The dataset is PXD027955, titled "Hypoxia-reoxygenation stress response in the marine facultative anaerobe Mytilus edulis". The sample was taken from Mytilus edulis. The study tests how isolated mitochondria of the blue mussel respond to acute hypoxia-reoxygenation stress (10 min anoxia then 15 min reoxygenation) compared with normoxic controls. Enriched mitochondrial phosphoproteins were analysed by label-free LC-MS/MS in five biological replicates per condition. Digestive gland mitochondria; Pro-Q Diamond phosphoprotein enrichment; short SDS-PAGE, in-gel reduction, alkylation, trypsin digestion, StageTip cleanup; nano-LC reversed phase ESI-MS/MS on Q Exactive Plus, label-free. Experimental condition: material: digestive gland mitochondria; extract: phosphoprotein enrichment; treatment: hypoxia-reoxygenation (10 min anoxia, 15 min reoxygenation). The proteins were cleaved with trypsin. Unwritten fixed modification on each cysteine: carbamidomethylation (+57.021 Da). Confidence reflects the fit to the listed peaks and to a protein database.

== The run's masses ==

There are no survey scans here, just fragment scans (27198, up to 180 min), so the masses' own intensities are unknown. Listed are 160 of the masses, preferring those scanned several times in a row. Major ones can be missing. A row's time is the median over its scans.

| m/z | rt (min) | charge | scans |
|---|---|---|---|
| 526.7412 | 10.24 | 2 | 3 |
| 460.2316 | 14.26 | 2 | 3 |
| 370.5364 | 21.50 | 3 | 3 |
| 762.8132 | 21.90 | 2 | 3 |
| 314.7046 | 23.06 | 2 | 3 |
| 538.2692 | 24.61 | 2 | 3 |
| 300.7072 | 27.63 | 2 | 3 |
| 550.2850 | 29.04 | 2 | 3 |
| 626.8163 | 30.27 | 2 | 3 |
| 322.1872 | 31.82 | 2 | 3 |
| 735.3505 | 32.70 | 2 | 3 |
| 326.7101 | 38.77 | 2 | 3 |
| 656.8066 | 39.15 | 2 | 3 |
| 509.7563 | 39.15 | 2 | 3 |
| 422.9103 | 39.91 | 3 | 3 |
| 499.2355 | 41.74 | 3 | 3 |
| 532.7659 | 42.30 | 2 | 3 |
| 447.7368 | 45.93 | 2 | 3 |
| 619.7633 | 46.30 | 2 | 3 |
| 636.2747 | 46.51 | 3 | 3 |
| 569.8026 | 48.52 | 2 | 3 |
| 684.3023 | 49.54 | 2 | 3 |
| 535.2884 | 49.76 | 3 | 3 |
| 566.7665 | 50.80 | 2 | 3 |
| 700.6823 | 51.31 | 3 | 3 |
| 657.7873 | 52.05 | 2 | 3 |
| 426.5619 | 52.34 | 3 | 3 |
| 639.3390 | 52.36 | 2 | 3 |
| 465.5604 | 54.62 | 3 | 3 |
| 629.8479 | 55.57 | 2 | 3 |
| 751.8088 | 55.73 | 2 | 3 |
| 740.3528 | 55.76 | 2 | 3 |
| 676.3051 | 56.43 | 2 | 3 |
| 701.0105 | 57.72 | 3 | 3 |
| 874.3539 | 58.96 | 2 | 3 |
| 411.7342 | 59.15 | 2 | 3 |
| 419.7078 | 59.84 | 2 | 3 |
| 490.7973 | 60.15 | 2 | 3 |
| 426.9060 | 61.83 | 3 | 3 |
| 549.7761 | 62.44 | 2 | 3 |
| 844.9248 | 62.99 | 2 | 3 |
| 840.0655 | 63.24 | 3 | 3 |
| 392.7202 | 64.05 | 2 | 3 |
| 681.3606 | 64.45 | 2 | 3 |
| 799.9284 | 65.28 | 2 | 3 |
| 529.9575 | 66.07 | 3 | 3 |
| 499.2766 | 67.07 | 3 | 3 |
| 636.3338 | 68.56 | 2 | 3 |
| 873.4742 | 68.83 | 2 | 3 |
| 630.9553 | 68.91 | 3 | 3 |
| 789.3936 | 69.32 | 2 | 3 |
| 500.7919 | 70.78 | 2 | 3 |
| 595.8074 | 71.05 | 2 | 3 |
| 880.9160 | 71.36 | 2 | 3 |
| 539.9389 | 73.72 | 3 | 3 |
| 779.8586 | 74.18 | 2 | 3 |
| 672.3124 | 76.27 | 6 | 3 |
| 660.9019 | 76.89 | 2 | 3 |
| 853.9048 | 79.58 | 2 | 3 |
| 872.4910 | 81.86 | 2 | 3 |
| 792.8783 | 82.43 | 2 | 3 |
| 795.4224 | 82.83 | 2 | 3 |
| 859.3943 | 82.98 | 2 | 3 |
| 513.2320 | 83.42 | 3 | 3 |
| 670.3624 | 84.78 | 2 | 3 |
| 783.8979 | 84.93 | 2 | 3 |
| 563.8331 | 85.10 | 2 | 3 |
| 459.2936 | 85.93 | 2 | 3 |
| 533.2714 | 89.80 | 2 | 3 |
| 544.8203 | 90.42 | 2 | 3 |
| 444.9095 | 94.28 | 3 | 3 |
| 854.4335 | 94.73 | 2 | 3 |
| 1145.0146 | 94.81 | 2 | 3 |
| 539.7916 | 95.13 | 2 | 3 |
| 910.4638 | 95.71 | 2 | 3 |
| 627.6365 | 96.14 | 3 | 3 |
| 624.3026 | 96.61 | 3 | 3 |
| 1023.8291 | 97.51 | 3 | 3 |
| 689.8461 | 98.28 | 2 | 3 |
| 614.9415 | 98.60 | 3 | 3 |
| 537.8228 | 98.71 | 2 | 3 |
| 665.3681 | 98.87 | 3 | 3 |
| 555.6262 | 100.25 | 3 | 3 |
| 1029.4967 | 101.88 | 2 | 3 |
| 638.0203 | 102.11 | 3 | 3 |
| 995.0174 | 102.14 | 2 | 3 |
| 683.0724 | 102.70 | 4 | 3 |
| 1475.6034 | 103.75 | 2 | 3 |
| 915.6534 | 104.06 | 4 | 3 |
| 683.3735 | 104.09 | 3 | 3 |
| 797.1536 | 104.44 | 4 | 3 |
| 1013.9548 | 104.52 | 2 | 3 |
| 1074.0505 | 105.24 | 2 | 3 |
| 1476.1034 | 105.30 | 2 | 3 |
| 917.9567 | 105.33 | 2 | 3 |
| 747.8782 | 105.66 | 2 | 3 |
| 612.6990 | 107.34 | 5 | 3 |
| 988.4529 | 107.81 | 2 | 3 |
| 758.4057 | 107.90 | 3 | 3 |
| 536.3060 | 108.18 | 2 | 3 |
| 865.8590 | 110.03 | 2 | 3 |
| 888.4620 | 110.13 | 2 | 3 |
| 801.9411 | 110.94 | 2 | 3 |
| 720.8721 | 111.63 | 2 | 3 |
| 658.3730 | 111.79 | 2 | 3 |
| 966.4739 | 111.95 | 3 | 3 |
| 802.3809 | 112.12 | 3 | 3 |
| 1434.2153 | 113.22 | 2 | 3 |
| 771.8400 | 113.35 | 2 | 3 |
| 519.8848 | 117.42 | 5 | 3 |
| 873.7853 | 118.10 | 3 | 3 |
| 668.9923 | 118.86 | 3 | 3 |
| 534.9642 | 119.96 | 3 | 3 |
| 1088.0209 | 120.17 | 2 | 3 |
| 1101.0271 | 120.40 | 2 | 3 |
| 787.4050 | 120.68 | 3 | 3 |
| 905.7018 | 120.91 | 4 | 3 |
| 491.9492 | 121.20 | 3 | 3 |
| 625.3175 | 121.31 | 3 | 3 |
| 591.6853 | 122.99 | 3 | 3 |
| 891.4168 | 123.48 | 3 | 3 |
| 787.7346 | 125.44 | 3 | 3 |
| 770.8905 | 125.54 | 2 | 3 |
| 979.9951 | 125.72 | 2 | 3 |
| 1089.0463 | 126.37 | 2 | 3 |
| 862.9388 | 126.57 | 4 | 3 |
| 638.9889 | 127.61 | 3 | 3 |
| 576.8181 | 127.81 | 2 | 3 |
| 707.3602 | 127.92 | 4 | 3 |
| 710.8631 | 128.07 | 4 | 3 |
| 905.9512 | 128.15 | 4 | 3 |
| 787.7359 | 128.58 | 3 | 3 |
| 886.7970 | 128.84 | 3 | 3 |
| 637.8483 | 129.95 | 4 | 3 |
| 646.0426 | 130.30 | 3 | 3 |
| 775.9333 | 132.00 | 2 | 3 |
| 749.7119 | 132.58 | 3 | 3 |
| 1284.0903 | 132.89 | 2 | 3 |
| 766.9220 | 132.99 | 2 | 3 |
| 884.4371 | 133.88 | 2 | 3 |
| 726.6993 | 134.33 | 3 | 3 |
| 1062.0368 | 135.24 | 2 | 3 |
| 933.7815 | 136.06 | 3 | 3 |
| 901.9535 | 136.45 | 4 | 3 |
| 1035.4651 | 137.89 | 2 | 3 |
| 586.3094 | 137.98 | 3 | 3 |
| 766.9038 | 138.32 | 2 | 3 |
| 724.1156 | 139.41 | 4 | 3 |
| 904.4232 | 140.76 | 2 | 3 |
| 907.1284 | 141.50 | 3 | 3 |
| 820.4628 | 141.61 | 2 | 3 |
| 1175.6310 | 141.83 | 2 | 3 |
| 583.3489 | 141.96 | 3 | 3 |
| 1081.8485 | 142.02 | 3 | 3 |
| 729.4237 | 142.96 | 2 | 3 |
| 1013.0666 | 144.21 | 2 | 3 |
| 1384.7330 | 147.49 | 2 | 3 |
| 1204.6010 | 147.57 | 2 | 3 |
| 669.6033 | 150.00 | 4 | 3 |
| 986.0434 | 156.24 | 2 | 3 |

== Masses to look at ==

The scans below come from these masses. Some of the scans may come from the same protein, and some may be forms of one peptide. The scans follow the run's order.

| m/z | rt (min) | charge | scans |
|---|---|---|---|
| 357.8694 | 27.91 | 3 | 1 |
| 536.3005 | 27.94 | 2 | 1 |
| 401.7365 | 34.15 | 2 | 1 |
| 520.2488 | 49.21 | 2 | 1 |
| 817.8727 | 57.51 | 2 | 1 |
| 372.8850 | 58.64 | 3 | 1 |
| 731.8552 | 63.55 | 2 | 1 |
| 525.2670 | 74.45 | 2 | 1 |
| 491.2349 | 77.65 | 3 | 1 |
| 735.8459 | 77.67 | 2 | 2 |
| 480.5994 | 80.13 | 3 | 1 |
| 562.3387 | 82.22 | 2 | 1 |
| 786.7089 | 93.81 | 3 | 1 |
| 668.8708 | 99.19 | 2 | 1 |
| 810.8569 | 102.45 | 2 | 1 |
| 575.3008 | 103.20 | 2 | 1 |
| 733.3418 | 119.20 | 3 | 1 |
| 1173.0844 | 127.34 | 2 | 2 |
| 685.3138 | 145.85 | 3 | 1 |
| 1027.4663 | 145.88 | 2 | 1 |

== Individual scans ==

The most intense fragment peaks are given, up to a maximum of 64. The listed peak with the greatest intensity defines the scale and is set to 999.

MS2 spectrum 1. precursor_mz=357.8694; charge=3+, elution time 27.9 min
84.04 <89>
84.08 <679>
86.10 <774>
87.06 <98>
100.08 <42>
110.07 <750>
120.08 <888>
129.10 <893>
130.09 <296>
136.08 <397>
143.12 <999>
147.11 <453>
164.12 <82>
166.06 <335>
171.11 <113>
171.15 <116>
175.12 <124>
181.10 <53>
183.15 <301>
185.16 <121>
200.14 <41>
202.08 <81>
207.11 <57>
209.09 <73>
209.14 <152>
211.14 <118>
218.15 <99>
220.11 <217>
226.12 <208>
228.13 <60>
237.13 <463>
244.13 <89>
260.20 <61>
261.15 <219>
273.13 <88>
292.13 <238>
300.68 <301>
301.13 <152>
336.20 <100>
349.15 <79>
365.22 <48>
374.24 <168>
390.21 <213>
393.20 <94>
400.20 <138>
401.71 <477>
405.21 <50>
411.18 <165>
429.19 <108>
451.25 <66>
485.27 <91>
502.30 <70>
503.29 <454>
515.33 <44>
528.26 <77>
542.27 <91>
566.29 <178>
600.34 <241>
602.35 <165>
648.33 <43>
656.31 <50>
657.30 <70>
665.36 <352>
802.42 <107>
Marked peaks: 147.11 is y1+, 261.15 is y2+, 374.24 is y3+, 502.30 is y4+, 665.36 is y5+, 802.42 is y6+, 401.71 is y6++, 451.25 is y7++, 171.11 is b2+, 129.10 is y1-H2O+, 130.09 is y1-NH3+, 244.13 is y2-NH3+, 485.27 is y4-NH3+, 648.33 is y5-NH3+, 393.20 is y6-NH3++, 143.12 is a2+, 336.20 is VVH internal, 400.20 is VHY internal, 405.21 is YQL internal, 429.19 is HYQ internal, 528.26 is VHYQ internal, 542.27 is HYQL internal, 84.04 is imm(Q-NH3), 84.08 is imm(K-NH3), 86.10 is imm(L/I), 87.06 is imm(N), 110.07 is imm(H), 136.08 is imm(Y)
Top candidate: AVVHYQLNK [confident]
Source protein: C1q domain-containing protein (MEDL_44965, A0A8S3TFF3)

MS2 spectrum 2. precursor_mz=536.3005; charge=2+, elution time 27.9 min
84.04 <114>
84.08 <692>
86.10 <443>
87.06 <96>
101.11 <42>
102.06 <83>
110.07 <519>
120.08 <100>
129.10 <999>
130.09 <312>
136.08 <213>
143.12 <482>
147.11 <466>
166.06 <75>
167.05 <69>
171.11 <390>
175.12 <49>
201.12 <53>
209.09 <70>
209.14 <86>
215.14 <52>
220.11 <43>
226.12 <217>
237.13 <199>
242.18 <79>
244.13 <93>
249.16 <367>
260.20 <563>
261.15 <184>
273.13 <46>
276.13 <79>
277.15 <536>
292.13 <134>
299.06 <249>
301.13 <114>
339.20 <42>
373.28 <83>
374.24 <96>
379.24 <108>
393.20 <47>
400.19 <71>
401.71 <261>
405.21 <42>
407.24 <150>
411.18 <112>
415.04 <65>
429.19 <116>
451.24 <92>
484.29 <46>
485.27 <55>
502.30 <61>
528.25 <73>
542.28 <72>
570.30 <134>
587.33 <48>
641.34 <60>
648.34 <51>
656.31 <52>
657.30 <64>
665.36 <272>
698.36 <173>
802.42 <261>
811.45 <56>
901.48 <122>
Same neutral mass as scan 1, at another charge and at about the same time. The peaks in common include that scan's y1+, y2+, y3+, y4+, y5+, y6+, y6++ and y7++.
Marked peaks: 147.11 is y1+, 261.15 is y2+, 374.24 is y3+, 502.30 is y4+, 665.36 is y5+, 802.42 is y6+, 401.71 is y6++, 901.48 is y7+, 451.24 is y7++, 171.11 is b2+, 407.24 is b4+, 570.30 is b5+, 698.36 is b6+, 811.45 is b7+, 129.10 is y1-H2O+, 130.09 is y1-NH3+, 244.13 is y2-NH3+, 484.29 is y4-H2O+, 485.27 is y4-NH3+, 648.34 is y5-NH3+, 393.20 is y6-NH3++, 143.12 is a2+, 242.18 is a3+, 379.24 is a4+, 209.14 is VH-CO internal, 237.13 is VH internal, 273.13 is HY-CO internal, 292.13 is YQ internal, 301.13 is HY internal, 400.19 is VHY internal, 405.21 is YQL internal, 429.19 is HYQ internal, 528.25 is VHYQ internal, 84.04 is imm(Q-NH3), 84.08 is imm(K-NH3), 86.10 is imm(L/I), 87.06 is imm(N), 101.11 is imm(K), 110.07 is imm(H), 136.08 is imm(Y)
Top candidate: AVVHYQLNK [confident]
Source protein: C1q domain-containing protein (MEDL_44965, A0A8S3TFF3)

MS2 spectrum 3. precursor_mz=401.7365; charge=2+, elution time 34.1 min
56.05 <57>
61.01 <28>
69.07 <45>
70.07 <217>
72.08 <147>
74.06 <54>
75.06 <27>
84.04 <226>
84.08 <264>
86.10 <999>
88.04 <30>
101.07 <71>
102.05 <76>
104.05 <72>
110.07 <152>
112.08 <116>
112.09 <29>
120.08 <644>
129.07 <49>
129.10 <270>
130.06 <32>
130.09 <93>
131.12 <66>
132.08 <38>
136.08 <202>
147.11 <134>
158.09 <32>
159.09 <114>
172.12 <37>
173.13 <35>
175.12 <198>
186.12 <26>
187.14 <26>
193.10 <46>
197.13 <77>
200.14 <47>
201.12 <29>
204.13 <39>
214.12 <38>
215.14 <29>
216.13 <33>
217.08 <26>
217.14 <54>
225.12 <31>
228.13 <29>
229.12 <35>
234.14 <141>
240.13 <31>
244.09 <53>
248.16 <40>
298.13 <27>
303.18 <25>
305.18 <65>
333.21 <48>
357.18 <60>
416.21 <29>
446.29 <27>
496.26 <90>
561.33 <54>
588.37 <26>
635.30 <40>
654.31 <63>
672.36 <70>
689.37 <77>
Marked peaks: 147.11 is y1+, 234.14 is y2+, 333.21 is y3+, 446.29 is y4+, 689.37 is y6+, 357.18 is b3+, 129.10 is y1-H2O+, 130.09 is y1-NH3+, 216.13 is y2-H2O+, 215.14 is y4-NH3++, 672.36 is y6-NH3+, 225.12 is b2-NH3+, 72.08 is imm(V), 84.04 is imm(Q-NH3), 84.08 is imm(K-NH3), 86.10 is imm(L/I), 88.04 is imm(D), 101.07 is imm(Q)
Top candidate: IQDIVSK [probable]
Source protein: CYP4B1 (MEDL_4582, A0A8S3PYM1)

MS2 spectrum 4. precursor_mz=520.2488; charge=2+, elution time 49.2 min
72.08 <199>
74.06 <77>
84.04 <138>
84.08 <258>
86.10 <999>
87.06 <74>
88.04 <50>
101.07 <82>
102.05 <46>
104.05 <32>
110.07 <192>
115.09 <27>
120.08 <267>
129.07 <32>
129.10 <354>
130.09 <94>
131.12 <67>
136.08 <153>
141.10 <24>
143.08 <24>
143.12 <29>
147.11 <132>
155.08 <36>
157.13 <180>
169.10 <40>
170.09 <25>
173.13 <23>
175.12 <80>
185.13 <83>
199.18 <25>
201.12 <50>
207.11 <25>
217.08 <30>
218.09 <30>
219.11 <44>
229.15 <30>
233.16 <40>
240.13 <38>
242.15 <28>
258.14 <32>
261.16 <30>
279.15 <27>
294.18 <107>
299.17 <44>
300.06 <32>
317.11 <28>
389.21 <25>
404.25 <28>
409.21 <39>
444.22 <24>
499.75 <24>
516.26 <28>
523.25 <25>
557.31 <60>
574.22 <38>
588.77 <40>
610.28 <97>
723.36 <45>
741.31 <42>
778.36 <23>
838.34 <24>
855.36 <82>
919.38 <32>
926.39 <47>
Marked peaks: 147.11 is y1+, 294.18 is y2+, 409.21 is y3+, 523.25 is y4+, 610.28 is y5+, 855.36 is y7+, 926.39 is y8+, 185.13 is b2+, 299.17 is b3+, 129.10 is y1-H2O+, 130.09 is y1-NH3+, 838.34 is y7-NH3+, 157.13 is a2+, 317.11 is SND internal, 84.08 is imm(K-NH3), 86.10 is imm(L/I), 87.06 is imm(N), 88.04 is imm(D), 104.05 is imm(M), 120.08 is imm(F)
Top candidate: LANMSNDFK [confident]
Source protein: STX5 (MEDL_49718, A0A8S3U0V7)

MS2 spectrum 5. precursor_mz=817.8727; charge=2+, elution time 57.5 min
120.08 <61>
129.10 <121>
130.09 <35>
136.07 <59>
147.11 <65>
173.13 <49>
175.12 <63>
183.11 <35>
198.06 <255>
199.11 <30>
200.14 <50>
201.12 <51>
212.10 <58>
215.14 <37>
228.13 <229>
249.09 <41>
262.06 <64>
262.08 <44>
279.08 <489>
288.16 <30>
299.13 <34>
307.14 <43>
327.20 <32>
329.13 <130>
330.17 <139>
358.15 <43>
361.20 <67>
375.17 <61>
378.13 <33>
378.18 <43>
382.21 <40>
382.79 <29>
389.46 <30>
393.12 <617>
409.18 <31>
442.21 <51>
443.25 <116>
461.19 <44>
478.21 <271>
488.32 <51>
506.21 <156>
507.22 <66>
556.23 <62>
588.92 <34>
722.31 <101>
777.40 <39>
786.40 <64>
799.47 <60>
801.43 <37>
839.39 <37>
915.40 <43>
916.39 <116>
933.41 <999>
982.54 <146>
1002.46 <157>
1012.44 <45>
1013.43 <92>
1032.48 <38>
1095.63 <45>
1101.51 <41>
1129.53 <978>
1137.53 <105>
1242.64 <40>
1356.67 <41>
Marked peaks: 147.11 is y1+, 307.14 is y2+, 378.18 is y3+, 507.22 is y4+, 722.31 is y6+, 933.41 is y8+, 1032.48 is y9+, 1129.53 is y10+, 1356.67 is y12+, 279.08 is b2+, 393.12 is b3+, 506.21 is b4+, 129.10 is y1-H2O+, 130.09 is y1-NH3+, 915.40 is y8-H2O+, 916.39 is y8-NH3+, 329.13 is b3-CH4SO+, 442.21 is b4-CH4SO+, 478.21 is a4+, 200.14 is NI-CO internal, 212.10 is PN internal, 228.13 is NI internal, 262.08 is M[+15.9949]N internal, 299.13 is PNS internal, 375.17 is M[+15.9949]NI internal, 556.23 is PNSQE internal
Top candidate: MM[+15.9949]NIPVPNSQEACK [likely]; else M[+15.9949]MNIPVPNSQEACK [unlikely]
These differ only in where the modification sits.
Source protein: Dolichyl-diphosphooligosaccharide--protein glycosyltransferase subunit 2 (MEDL_56107, A0A8S3UP20)

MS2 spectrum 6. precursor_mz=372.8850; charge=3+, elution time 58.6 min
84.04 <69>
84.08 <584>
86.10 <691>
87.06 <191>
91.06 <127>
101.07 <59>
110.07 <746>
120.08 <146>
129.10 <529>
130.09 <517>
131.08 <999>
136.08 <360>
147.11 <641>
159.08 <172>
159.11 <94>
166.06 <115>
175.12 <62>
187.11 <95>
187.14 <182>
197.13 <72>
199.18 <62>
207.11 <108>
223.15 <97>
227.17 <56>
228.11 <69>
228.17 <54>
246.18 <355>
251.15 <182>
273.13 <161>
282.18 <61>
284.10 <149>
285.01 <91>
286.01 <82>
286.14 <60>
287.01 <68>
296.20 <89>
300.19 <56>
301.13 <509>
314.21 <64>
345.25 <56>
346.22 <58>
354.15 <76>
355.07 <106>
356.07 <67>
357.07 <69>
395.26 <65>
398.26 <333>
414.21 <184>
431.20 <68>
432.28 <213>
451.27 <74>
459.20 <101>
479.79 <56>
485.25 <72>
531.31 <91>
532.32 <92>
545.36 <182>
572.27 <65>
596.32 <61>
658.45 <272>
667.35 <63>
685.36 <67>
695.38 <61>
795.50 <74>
Marked peaks: 147.11 is y1+, 246.18 is y2+, 345.25 is y3+, 432.28 is y4+, 545.36 is y5+, 658.45 is y6+, 795.50 is y7+, 398.26 is y7++, 479.79 is y8++, 159.08 is b2+, 459.20 is b4+, 685.36 is b6+, 129.10 is y1-H2O+, 130.09 is y1-NH3+, 228.17 is y2-H2O+, 667.35 is b6-H2O+, 131.08 is a2+, 431.20 is a4+, 159.11 is SV-CO internal, 187.11 is SV internal, 199.18 is LL-CO internal, 223.15 is HL-CO internal, 227.17 is LL internal, 251.15 is HL internal, 273.13 is YH-CO internal, 282.18 is LSV-H2O internal, 296.20 is LLS-H2O internal, 300.19 is LSV internal, 301.13 is YH internal, 314.21 is LLS internal, 414.21 is YHL internal, 451.27 is HLLS internal, 485.25 is AYHL internal, 84.08 is imm(K-NH3), 86.10 is imm(L/I), 110.07 is imm(H), 136.08 is imm(Y)
Top candidate: SAYHLLSVVK [confident]
Source protein: Dolichyl-diphosphooligosaccharide--protein glycosyltransferase subunit 2 (MEDL_56107, A0A8S3UP20)

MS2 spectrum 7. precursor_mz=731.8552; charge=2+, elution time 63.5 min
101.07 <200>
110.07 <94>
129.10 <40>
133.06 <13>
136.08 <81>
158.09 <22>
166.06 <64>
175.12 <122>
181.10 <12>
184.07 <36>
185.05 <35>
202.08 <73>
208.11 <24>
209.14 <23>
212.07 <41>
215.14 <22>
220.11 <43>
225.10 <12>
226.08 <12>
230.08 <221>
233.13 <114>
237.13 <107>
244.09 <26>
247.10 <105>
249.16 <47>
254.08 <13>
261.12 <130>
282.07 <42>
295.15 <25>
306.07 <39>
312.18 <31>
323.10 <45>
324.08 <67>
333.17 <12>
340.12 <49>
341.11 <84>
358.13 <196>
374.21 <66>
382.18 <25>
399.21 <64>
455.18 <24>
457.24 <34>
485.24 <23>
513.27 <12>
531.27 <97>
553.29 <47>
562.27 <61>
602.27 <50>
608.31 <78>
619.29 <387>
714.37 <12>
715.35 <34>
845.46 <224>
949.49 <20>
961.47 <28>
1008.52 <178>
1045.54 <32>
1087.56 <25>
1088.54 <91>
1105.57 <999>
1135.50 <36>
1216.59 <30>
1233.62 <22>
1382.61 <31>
Marked peaks: 175.12 is y1+, 312.18 is y2+, 399.21 is y3+, 562.27 is y4+, 619.29 is y5+, 845.46 is y7+, 1008.52 is y8+, 1105.57 is y9+, 553.29 is y9++, 1233.62 is y10+, 230.08 is b2+, 358.13 is b3+, 455.18 is b4+, 158.09 is y1-NH3+, 295.15 is y2-NH3+, 382.18 is y3-NH3+, 602.27 is y5-NH3+, 714.37 is y6-H2O+, 715.35 is y6-NH3+, 1087.56 is y9-H2O+, 1088.54 is y9-NH3+, 1216.59 is y10-NH3+, 608.31 is y10-H2O++, 212.07 is b2-H2O+, 340.12 is b3-H2O+, 341.11 is b3-NH3+, 202.08 is a2+, 225.10 is SH internal, 233.13 is PY-CO internal, 244.09 is DQ internal, 261.12 is PY internal, 374.21 is PYI internal, 101.07 is imm(Q), 110.07 is imm(H), 136.08 is imm(Y)
Top candidate: NDQPYILGYSHR [confident]
Source protein: a variant or close relative of C1q domain-containing protein (MEDL_44965, A0A8S3TFF3)

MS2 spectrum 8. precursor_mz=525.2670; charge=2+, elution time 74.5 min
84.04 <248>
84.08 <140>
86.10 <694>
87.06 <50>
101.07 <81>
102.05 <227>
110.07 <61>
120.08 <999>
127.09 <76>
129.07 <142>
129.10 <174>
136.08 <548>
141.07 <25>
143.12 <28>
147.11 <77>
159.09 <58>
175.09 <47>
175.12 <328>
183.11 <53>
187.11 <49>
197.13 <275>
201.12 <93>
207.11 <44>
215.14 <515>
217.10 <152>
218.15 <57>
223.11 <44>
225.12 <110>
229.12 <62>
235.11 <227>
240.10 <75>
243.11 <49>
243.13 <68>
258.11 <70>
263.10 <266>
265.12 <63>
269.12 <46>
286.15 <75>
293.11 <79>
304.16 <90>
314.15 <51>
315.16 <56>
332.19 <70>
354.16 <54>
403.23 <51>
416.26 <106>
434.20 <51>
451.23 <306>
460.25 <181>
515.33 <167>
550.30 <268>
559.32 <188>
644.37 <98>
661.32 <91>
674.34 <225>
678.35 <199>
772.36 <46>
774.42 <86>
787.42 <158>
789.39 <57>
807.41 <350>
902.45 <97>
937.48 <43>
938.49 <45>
Marked peaks: 147.11 is y1+, 218.15 is y2+, 332.19 is y3+, 403.23 is y4+, 460.25 is y5+, 559.32 is y6+, 674.34 is y7+, 787.42 is y8+, 902.45 is y9+, 263.10 is b2+, 129.10 is y1-H2O+, 201.12 is y2-NH3+, 315.16 is y3-NH3+, 235.11 is a2+, 243.11 is GAN internal, 314.15 is GANA internal, 84.08 is imm(K-NH3), 86.10 is imm(L/I), 87.06 is imm(N), 120.08 is imm(F)
Top candidate: FDLDVGANAK [confident]
Source protein: Dolichyl-diphosphooligosaccharide--protein glycosyltransferase subunit 2 (MEDL_56107, A0A8S3UP20)

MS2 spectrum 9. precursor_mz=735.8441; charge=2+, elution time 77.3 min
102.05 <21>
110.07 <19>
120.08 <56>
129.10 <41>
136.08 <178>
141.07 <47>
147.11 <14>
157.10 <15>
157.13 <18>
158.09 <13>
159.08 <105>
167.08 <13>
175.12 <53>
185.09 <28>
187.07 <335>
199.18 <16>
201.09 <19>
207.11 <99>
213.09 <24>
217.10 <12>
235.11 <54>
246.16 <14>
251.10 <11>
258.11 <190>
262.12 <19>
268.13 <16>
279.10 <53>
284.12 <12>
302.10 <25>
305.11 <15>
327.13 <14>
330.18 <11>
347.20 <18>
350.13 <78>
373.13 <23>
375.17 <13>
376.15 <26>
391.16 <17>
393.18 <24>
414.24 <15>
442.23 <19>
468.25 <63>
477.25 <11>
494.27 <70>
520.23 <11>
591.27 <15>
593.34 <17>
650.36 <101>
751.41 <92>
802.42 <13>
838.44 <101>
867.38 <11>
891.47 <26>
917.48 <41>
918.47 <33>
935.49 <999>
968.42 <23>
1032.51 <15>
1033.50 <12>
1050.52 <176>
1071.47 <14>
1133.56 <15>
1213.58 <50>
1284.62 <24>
Marked peaks: 175.12 is y1+, 246.16 is y2+, 347.20 is y3+, 494.27 is y4+, 593.34 is y5+, 650.36 is y6+, 751.41 is y7+, 838.44 is y8+, 935.49 is y9+, 468.25 is y9++, 1050.52 is y10+, 1213.58 is y11+, 1284.62 is y12+, 187.07 is b2+, 258.11 is b3+, 158.09 is y1-NH3+, 330.18 is y3-NH3+, 477.25 is y4-NH3+, 917.48 is y9-H2O+, 918.47 is y9-NH3+, 1032.51 is y10-H2O+, 159.08 is a2+, 129.10 is GV-CO internal, 157.10 is GV internal, 167.08 is PS-H2O internal, 185.09 is PS internal, 201.09 is EA internal, 207.11 is AY-CO internal, 213.09 is DP internal, 235.11 is AY internal, 251.10 is YD-CO internal, 279.10 is YD internal, 350.13 is AYD internal, 376.15 is YDP internal, 442.23 is PSTGV internal, 102.05 is imm(E), 120.08 is imm(F), 136.08 is imm(Y)
Top candidate: GEAYDPSTGVFTAR [confident]
Source protein: C1q domain-containing protein (MEDL_44965, A0A8S3TFF3)

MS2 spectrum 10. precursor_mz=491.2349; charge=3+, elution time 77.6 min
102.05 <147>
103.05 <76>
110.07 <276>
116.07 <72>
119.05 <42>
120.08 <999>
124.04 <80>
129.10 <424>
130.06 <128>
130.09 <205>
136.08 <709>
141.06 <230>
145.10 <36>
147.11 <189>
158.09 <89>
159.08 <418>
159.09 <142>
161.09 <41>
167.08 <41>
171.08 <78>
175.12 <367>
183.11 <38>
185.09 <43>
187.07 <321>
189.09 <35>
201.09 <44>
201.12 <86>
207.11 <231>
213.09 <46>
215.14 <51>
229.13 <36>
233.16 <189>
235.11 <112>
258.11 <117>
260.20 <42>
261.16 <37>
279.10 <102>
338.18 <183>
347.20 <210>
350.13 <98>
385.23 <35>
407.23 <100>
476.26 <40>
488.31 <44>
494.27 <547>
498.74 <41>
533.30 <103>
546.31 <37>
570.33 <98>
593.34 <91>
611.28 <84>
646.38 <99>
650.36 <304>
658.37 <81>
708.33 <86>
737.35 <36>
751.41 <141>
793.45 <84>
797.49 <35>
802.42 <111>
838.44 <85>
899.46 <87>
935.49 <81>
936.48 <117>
Marked peaks: 175.12 is y1+, 347.20 is y3+, 494.27 is y4+, 593.34 is y5+, 650.36 is y6+, 751.41 is y7+, 838.44 is y8+, 935.49 is y9+, 187.07 is b2+, 258.11 is b3+, 158.09 is y1-NH3+, 229.13 is y2-NH3+, 476.26 is y4-H2O+, 159.08 is a2+, 161.09 is ST-CO internal, 167.08 is PS-H2O internal, 171.08 is ST-H2O internal, 185.09 is PS internal, 189.09 is ST internal, 201.09 is EA internal, 207.11 is AY-CO internal, 213.09 is DP internal, 235.11 is AY internal, 279.10 is YD internal, 350.13 is AYD internal, 102.05 is imm(E), 120.08 is imm(F), 136.08 is imm(Y), 936.48 is y9+ 13C
Top candidate: GEAYDPSTGVFTAR at M+1 [confident]
Source protein: C1q domain-containing protein (MEDL_44965, A0A8S3TFF3)

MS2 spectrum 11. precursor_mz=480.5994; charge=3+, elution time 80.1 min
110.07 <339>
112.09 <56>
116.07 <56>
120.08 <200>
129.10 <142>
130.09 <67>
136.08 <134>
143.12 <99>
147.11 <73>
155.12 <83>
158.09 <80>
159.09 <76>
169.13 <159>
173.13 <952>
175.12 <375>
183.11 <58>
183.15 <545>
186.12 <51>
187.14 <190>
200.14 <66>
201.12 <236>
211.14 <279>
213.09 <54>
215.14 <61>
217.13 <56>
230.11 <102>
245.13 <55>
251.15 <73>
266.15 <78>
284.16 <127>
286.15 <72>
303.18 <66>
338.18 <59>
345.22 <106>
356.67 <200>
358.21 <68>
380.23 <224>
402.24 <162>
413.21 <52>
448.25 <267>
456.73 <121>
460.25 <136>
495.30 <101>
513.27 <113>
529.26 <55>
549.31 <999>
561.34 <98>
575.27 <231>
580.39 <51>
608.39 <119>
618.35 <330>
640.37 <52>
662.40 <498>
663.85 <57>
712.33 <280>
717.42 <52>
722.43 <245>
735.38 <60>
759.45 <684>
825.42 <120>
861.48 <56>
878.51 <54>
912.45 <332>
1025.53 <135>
Marked peaks: 175.12 is y1+, 345.22 is y3+, 460.25 is y4+, 575.27 is y5+, 712.33 is y6+, 356.67 is y6++, 825.42 is y7+, 413.21 is y7++, 912.45 is y8+, 456.73 is y8++, 1025.53 is y9+, 513.27 is y9++, 663.85 is y12++, 201.12 is b2+, 158.09 is y1-NH3+, 183.11 is b2-H2O+, 284.16 is b3-H2O+, 173.13 is a2+, 338.18 is SLH internal, 110.07 is imm(H), 112.09 is imm(R-NH3)
Top candidate: LSTLLSLHDDVAR [confident]
Source protein: PDP (MEDL_41811, A0A8S3TES0)

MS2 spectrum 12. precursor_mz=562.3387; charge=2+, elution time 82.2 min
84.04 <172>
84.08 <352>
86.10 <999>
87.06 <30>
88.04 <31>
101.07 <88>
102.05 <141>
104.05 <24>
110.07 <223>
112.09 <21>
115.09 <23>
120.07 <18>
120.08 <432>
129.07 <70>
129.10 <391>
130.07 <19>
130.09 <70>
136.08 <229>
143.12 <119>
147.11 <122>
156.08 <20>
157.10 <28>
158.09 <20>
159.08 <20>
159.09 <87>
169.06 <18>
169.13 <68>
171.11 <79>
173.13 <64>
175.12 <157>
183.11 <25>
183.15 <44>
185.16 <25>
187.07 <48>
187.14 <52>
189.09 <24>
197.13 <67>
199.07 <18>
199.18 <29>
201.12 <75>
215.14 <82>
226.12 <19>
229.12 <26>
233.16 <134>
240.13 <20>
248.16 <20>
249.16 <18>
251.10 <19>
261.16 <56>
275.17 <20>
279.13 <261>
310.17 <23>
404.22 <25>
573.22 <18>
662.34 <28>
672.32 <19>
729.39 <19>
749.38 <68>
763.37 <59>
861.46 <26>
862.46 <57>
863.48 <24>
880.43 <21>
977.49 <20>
Marked peaks: none made
Top candidate: not identified

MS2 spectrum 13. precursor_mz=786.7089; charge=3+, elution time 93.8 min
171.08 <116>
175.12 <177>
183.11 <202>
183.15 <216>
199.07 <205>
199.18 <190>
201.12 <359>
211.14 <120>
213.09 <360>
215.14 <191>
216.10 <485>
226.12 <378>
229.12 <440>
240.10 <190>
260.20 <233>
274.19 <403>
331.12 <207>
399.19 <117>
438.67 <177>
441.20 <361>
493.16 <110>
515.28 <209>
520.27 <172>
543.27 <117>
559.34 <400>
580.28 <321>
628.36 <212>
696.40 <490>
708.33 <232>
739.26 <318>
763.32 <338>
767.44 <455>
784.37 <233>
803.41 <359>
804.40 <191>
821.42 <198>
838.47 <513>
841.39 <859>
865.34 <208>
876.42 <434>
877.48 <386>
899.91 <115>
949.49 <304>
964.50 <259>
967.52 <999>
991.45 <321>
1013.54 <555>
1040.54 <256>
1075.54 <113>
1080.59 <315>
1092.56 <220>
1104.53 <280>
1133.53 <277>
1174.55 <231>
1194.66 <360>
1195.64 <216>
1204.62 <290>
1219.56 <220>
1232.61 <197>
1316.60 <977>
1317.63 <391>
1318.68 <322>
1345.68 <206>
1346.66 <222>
Marked peaks: 260.20 is y2+, 559.34 is y5+, 696.40 is y6+, 767.44 is y7+, 838.47 is y8+, 967.52 is y9+, 1080.59 is y10+, 229.12 is b2+, 543.27 is b5+, 899.91 is y16-NH3++, 201.12 is a2+, 515.28 is a5+, 331.12 is DTN internal, 493.16 is DTEM[+15.9949] internal
Top candidate: IDTNVEDTEM[+15.9949]NIEAAHGEILK [confident]
Source protein: STX5 (MEDL_49718, A0A8S3U0V7)

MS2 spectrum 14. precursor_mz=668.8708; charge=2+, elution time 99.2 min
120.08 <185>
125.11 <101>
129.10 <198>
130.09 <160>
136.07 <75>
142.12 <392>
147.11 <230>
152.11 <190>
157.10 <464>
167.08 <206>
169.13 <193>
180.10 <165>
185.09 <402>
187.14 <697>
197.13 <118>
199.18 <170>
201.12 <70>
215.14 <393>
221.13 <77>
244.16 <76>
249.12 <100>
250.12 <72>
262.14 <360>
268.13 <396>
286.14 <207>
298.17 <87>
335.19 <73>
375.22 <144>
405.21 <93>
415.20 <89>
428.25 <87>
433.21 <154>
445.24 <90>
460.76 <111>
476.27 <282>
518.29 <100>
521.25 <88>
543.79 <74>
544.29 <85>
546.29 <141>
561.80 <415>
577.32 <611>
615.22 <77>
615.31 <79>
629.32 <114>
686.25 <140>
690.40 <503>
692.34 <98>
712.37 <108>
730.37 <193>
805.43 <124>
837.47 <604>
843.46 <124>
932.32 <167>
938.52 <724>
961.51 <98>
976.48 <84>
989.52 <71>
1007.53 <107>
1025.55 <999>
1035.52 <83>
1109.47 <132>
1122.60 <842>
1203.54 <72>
Marked peaks: 147.11 is y1+, 262.14 is y2+, 375.22 is y3+, 476.27 is y4+, 577.32 is y5+, 690.40 is y6+, 837.47 is y7+, 938.52 is y8+, 1025.55 is y9+, 1122.60 is y10+, 561.80 is y10++, 215.14 is b2+, 129.10 is y1-H2O+, 130.09 is y1-NH3+, 460.76 is y8-H2O++, 1007.53 is y9-H2O+, 197.13 is b2-H2O+, 629.32 is b6-H2O+, 843.46 is b8-H2O+, 187.14 is a2+, 157.10 is PS-CO internal, 167.08 is PS-H2O internal, 185.09 is PS internal, 221.13 is TF-CO internal, 249.12 is TF internal, 268.13 is TPS-H2O internal, 286.14 is TPS internal, 433.21 is PSTF internal, 120.08 is imm(F)
Top candidate: LTPSTFLTTIDK [confident]
Source protein: Dolichyl-diphosphooligosaccharide--protein glycosyltransferase subunit 2 (MEDL_56107, A0A8S3UP20)

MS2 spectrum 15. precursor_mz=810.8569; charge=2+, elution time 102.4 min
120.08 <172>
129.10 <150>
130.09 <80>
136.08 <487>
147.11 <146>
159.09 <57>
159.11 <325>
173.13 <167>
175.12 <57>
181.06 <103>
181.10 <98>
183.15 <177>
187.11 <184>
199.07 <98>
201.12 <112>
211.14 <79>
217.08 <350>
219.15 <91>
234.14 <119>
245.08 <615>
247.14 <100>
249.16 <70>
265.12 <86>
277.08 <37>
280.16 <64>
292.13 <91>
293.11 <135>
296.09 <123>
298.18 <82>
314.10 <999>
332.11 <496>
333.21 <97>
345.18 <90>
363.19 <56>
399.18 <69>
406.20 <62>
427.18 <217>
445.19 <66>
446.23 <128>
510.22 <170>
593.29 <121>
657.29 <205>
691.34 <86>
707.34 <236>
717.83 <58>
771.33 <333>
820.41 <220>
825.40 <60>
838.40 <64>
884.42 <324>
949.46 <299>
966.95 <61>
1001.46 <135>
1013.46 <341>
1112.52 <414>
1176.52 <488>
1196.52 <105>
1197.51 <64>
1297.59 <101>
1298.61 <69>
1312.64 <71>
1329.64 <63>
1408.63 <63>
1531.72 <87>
Marked peaks: 147.11 is y1+, 234.14 is y2+, 363.19 is y3+, 510.22 is y4+, 657.29 is y5+, 771.33 is y6+, 884.42 is y7+, 1013.46 is y8+, 1176.52 is y9+, 245.08 is b2+, 332.11 is b3+, 445.19 is b4+, 129.10 is y1-H2O+, 130.09 is y1-NH3+, 345.18 is y3-H2O+, 593.29 is y5-CH4SO+, 707.34 is y6-CH4SO+, 820.41 is y7-CH4SO+, 949.46 is y8-CH4SO+, 1112.52 is y9-CH4SO+, 1312.64 is y11-CH4SO+, 314.10 is b3-H2O+, 427.18 is b4-H2O+, 217.08 is a2+, 173.13 is SL-CO internal, 201.12 is SL internal, 265.12 is YE-CO internal, 277.08 is M[+15.9949]E internal, 293.11 is YE internal, 406.20 is LYE internal, 120.08 is imm(F), 136.08 is imm(Y)
Top candidate: DESLYEINFM[+15.9949]ESK [confident]
Source protein: Dolichyl-diphosphooligosaccharide--protein glycosyltransferase subunit 2 (MEDL_56107, A0A8S3UP20)

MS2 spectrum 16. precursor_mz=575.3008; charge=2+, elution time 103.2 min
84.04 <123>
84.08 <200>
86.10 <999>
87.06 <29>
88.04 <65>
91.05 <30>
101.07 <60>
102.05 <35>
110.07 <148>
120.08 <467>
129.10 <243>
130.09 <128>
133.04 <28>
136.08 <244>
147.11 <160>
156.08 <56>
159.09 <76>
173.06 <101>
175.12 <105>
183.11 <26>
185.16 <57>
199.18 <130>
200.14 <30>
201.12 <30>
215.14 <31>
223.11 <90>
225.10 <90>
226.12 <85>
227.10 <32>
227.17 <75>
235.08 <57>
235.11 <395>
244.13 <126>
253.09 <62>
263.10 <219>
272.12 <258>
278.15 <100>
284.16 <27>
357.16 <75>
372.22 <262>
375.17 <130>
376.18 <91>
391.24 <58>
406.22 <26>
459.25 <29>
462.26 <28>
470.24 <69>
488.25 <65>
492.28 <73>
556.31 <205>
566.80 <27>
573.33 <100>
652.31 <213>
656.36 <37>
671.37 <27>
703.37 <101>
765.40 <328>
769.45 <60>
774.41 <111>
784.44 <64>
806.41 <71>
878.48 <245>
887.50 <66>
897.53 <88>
Marked peaks: 147.11 is y1+, 372.22 is y3+, 459.25 is y4+, 556.31 is y5+, 703.37 is y6+, 774.41 is y7+, 887.50 is y8+, 263.10 is b2+, 376.18 is b3+, 129.10 is y1-H2O+, 130.09 is y1-NH3+, 88.04 is a1+, 235.11 is a2+, 226.12 is PQ internal, 84.04 is imm(Q-NH3), 84.08 is imm(K-NH3), 86.10 is imm(L/I), 101.07 is imm(Q), 120.08 is imm(F)
Top candidate: DFLAFPSPQK [confident]
Source protein: RANGAP1 (MEDL_33476, A0A8S3SG59)
Another precursor seems to contribute: DGVILCTLMK, charge 2, m/z 575.30; its peaks: 173.06 is b2+, 272.12 is b3+, 278.15 is y2+, 391.24 is y3+, 492.28 is y4+, 652.31 is y5+, 765.40 is y6+, 878.48 is y7+

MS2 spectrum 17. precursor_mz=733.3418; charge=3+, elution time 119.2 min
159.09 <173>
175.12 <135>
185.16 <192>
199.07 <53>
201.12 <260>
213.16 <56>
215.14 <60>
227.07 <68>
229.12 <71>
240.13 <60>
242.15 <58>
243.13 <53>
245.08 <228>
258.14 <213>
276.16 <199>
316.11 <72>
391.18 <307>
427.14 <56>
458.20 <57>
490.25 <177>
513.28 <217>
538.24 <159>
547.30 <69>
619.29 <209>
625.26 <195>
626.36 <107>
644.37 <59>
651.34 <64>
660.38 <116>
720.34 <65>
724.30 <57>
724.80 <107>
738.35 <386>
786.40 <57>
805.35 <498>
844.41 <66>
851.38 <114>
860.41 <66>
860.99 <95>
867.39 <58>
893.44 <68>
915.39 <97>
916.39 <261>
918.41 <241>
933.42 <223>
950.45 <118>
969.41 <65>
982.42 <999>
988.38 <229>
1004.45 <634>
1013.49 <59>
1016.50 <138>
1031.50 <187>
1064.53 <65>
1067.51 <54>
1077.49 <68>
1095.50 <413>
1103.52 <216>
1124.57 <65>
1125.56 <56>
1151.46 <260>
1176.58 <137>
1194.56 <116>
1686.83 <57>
Marked peaks: 276.16 is y2+, 391.18 is y3+, 490.25 is y4+, 619.29 is y5+, 805.35 is y7+, 933.42 is y8+, 1004.45 is y9+, 1103.52 is y10+, 538.24 is b4+, 625.26 is b5+, 738.35 is b6+, 867.39 is b7+, 982.42 is b8+, 1095.50 is b9+, 1194.56 is b10+, 258.14 is y2-H2O+, 915.39 is y8-H2O+, 916.39 is y8-NH3+, 458.20 is y8-H2O++, 720.34 is b6-H2O+, 918.41 is b8-CH4SO+, 1031.50 is b9-CH4SO+, 1077.49 is b9-H2O+, 1176.58 is b10-H2O+, 185.16 is IV-CO internal, 201.12 is SI internal, 213.16 is IV internal, 215.14 is IE-CO internal, 227.07 is ED-H2O internal, 229.12 is DI internal, 243.13 is IE internal, 245.08 is ED internal, 316.11 is ADE internal
Top candidate: KM[+15.9949]FDSIEDIVAQADEVDEK [confident]
Source protein: Dolichyl-diphosphooligosaccharide--protein glycosyltransferase subunit 2 (MEDL_56107, A0A8S3UP20)

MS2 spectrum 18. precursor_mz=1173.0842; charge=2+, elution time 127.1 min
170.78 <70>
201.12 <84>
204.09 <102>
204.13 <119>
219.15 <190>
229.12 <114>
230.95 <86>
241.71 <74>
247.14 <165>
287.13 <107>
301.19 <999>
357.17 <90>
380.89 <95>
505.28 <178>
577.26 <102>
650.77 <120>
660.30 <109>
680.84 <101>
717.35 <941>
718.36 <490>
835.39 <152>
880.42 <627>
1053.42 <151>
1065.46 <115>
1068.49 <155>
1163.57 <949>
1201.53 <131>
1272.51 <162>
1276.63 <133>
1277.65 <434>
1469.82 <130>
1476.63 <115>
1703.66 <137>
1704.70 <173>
Marked peaks: none made
Top candidate: none found

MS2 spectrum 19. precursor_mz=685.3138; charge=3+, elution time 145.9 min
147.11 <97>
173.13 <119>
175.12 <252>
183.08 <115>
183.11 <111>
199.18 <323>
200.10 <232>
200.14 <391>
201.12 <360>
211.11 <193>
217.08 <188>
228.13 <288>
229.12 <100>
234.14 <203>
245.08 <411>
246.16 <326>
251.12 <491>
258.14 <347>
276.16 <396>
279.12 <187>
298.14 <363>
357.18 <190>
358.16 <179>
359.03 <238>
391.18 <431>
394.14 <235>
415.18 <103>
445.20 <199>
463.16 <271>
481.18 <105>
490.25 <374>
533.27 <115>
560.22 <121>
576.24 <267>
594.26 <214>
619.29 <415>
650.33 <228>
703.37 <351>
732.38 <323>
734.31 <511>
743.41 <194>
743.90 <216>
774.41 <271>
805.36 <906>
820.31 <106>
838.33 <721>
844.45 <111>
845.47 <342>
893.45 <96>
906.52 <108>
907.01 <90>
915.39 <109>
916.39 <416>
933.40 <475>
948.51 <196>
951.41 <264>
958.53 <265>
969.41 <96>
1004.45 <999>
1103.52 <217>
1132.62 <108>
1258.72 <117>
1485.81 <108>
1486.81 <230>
Against scan 17, the neutral mass is about 144.08 Da lighter. The peaks in common include scan 17's y2+, y3+, y4+, y5+, y7+, y8+, y9+ and y10+. Shifted by that mass: scan 17's b4+ to 394.14 (b3+ here), b5+ to 481.18 (b4+ here), b6+ to 594.26 (b5+ here), b8+ to 838.33 (b7+ here), b9+ to 951.41 (b8+ here).
Marked peaks: 147.11 is y1+, 276.16 is y2+, 391.18 is y3+, 490.25 is y4+, 619.29 is y5+, 734.31 is y6+, 805.36 is y7+, 933.40 is y8+, 1004.45 is y9+, 1103.52 is y10+, 279.12 is b2+, 394.14 is b3+, 481.18 is b4+, 594.26 is b5+, 838.33 is b7+, 951.41 is b8+, 258.14 is y2-H2O+, 915.39 is y8-H2O+, 916.39 is y8-NH3+, 463.16 is b4-H2O+, 576.24 is b5-H2O+, 820.31 is b7-H2O+, 251.12 is a2+, 173.13 is SI-CO internal, 183.11 is SI-H2O internal, 200.10 is AQ internal, 201.12 is SI internal, 217.08 is ED-CO internal, 229.12 is DI internal, 245.08 is ED internal, 358.16 is IED internal, 415.18 is ADEV internal
Top candidate: MFDSIEDIVAQADEVDEK [confident]
Source protein: Dolichyl-diphosphooligosaccharide--protein glycosyltransferase subunit 2 (MEDL_56107, A0A8S3UP20)

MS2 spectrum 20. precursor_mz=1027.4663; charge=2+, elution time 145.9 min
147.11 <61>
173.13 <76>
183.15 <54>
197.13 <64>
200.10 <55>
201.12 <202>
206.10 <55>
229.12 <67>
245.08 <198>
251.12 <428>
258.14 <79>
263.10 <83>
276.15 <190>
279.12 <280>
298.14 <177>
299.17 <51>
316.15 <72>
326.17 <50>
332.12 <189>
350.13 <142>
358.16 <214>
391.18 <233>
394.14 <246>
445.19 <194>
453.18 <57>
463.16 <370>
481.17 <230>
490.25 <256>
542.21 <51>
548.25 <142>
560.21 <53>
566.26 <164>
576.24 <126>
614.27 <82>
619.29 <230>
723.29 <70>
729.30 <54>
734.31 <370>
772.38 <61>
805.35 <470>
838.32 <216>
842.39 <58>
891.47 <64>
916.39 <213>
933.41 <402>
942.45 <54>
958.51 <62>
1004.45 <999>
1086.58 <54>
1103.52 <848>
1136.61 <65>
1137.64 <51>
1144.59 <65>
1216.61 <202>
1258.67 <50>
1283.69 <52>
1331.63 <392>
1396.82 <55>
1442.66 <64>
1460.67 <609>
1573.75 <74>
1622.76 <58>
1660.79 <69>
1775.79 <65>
The same neutral mass as scan 19, at another charge and at about the same time. The peaks in common include that scan's y3+, y4+, y5+, y6+, y7+, y8+, y9+ and y10+.
Marked peaks: 147.11 is y1+, 276.15 is y2+, 391.18 is y3+, 490.25 is y4+, 619.29 is y5+, 734.31 is y6+, 805.35 is y7+, 933.41 is y8+, 1004.45 is y9+, 1103.52 is y10+, 1216.61 is y11+, 1331.63 is y12+, 1460.67 is y13+, 1573.75 is y14+, 1660.79 is y15+, 279.12 is b2+, 394.14 is b3+, 481.17 is b4+, 723.29 is b6+, 838.32 is b7+, 258.14 is y2-H2O+, 1442.66 is y13-H2O+, 463.16 is b4-H2O+, 576.24 is b5-H2O+, 251.12 is a2+, 453.18 is a4+, 173.13 is SI-CO internal, 200.10 is AQ internal, 201.12 is SI internal, 229.12 is DI internal, 245.08 is ED internal, 263.10 is FD internal, 298.14 is DSI-H2O internal, 299.17 is VAQ internal, 316.15 is DSI internal, 332.12 is FDS-H2O internal, 350.13 is FDS internal, 358.16 is IED internal, 445.19 is DSIE internal
Top candidate: MFDSIEDIVAQADEVDEK [confident]
Source protein: Dolichyl-diphosphooligosaccharide--protein glycosyltransferase subunit 2 (MEDL_56107, A0A8S3UP20)

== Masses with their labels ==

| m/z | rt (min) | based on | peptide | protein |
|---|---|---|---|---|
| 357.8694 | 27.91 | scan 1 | AVVHYQLNK | C1q domain-containing protein (A0A8S3TFF3) |
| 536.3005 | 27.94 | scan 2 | AVVHYQLNK | C1q domain-containing protein (A0A8S3TFF3) |
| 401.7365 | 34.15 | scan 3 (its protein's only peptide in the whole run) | IQDIVSK | CYP4B1 (A0A8S3PYM1) (rests on one peptide) |
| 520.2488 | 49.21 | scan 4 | LANMSNDFK | STX5 (A0A8S3U0V7) |
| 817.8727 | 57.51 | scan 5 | MM[+15.9949]NIPVPNSQEACK (site uncertain) | Dolichyl-diphosphooligosaccharide--protein glycosyltransferase subunit 2 (A0A8S3UP20) |
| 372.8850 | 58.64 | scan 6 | SAYHLLSVVK | Dolichyl-diphosphooligosaccharide--protein glycosyltransferase subunit 2 (A0A8S3UP20) |
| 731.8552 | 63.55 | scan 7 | NDQPYILGYSHR | a variant or close relative of C1q domain-containing protein (A0A8S3TFF3) |
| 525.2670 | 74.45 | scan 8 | FDLDVGANAK | Dolichyl-diphosphooligosaccharide--protein glycosyltransferase subunit 2 (A0A8S3UP20) |
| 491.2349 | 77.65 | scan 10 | GEAYDPSTGVFTAR at M+1 | C1q domain-containing protein (A0A8S3TFF3) |
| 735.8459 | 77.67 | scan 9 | GEAYDPSTGVFTAR | C1q domain-containing protein (A0A8S3TFF3) |
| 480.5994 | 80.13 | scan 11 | LSTLLSLHDDVAR | PDP (A0A8S3TES0) |
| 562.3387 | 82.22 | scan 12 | unknown | - |
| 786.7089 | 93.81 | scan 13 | IDTNVEDTEM[+15.9949]NIEAAHGEILK | STX5 (A0A8S3U0V7) |
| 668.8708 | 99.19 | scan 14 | LTPSTFLTTIDK | Dolichyl-diphosphooligosaccharide--protein glycosyltransferase subunit 2 (A0A8S3UP20) |
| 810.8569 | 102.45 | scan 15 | DESLYEINFM[+15.9949]ESK | Dolichyl-diphosphooligosaccharide--protein glycosyltransferase subunit 2 (A0A8S3UP20) |
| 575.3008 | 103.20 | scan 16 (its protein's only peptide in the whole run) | DFLAFPSPQK | RANGAP1 (A0A8S3SG59) (rests on one peptide) |
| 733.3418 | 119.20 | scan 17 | KM[+15.9949]FDSIEDIVAQADEVDEK | Dolichyl-diphosphooligosaccharide--protein glycosyltransferase subunit 2 (A0A8S3UP20) |
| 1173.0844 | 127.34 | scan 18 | unknown | - |
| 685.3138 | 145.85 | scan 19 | MFDSIEDIVAQADEVDEK | Dolichyl-diphosphooligosaccharide--protein glycosyltransferase subunit 2 (A0A8S3UP20) |
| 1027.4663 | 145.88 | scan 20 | MFDSIEDIVAQADEVDEK | Dolichyl-diphosphooligosaccharide--protein glycosyltransferase subunit 2 (A0A8S3UP20) |

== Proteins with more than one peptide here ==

- Scans 1, 2, 7, 9 and 10: 3 peptides of C1q domain-containing protein (MEDL_44965, A0A8S3TFF3) or of its close relatives.
- Scans 4 and 13: 2 peptides of STX5 (MEDL_49718, A0A8S3U0V7). These scans cover residues 172-180 and 298-318 of its 349 residues.
- Scans 5, 6, 8, 14, 15, 17, 19 and 20: 7 peptides of Dolichyl-diphosphooligosaccharide--protein glycosyltransferase subunit 2 (MEDL_56107, A0A8S3UP20). These scans cover residues 20-31, 59-72, 175-193, 247-256, 325-337 and 462-471 of its 612 residues.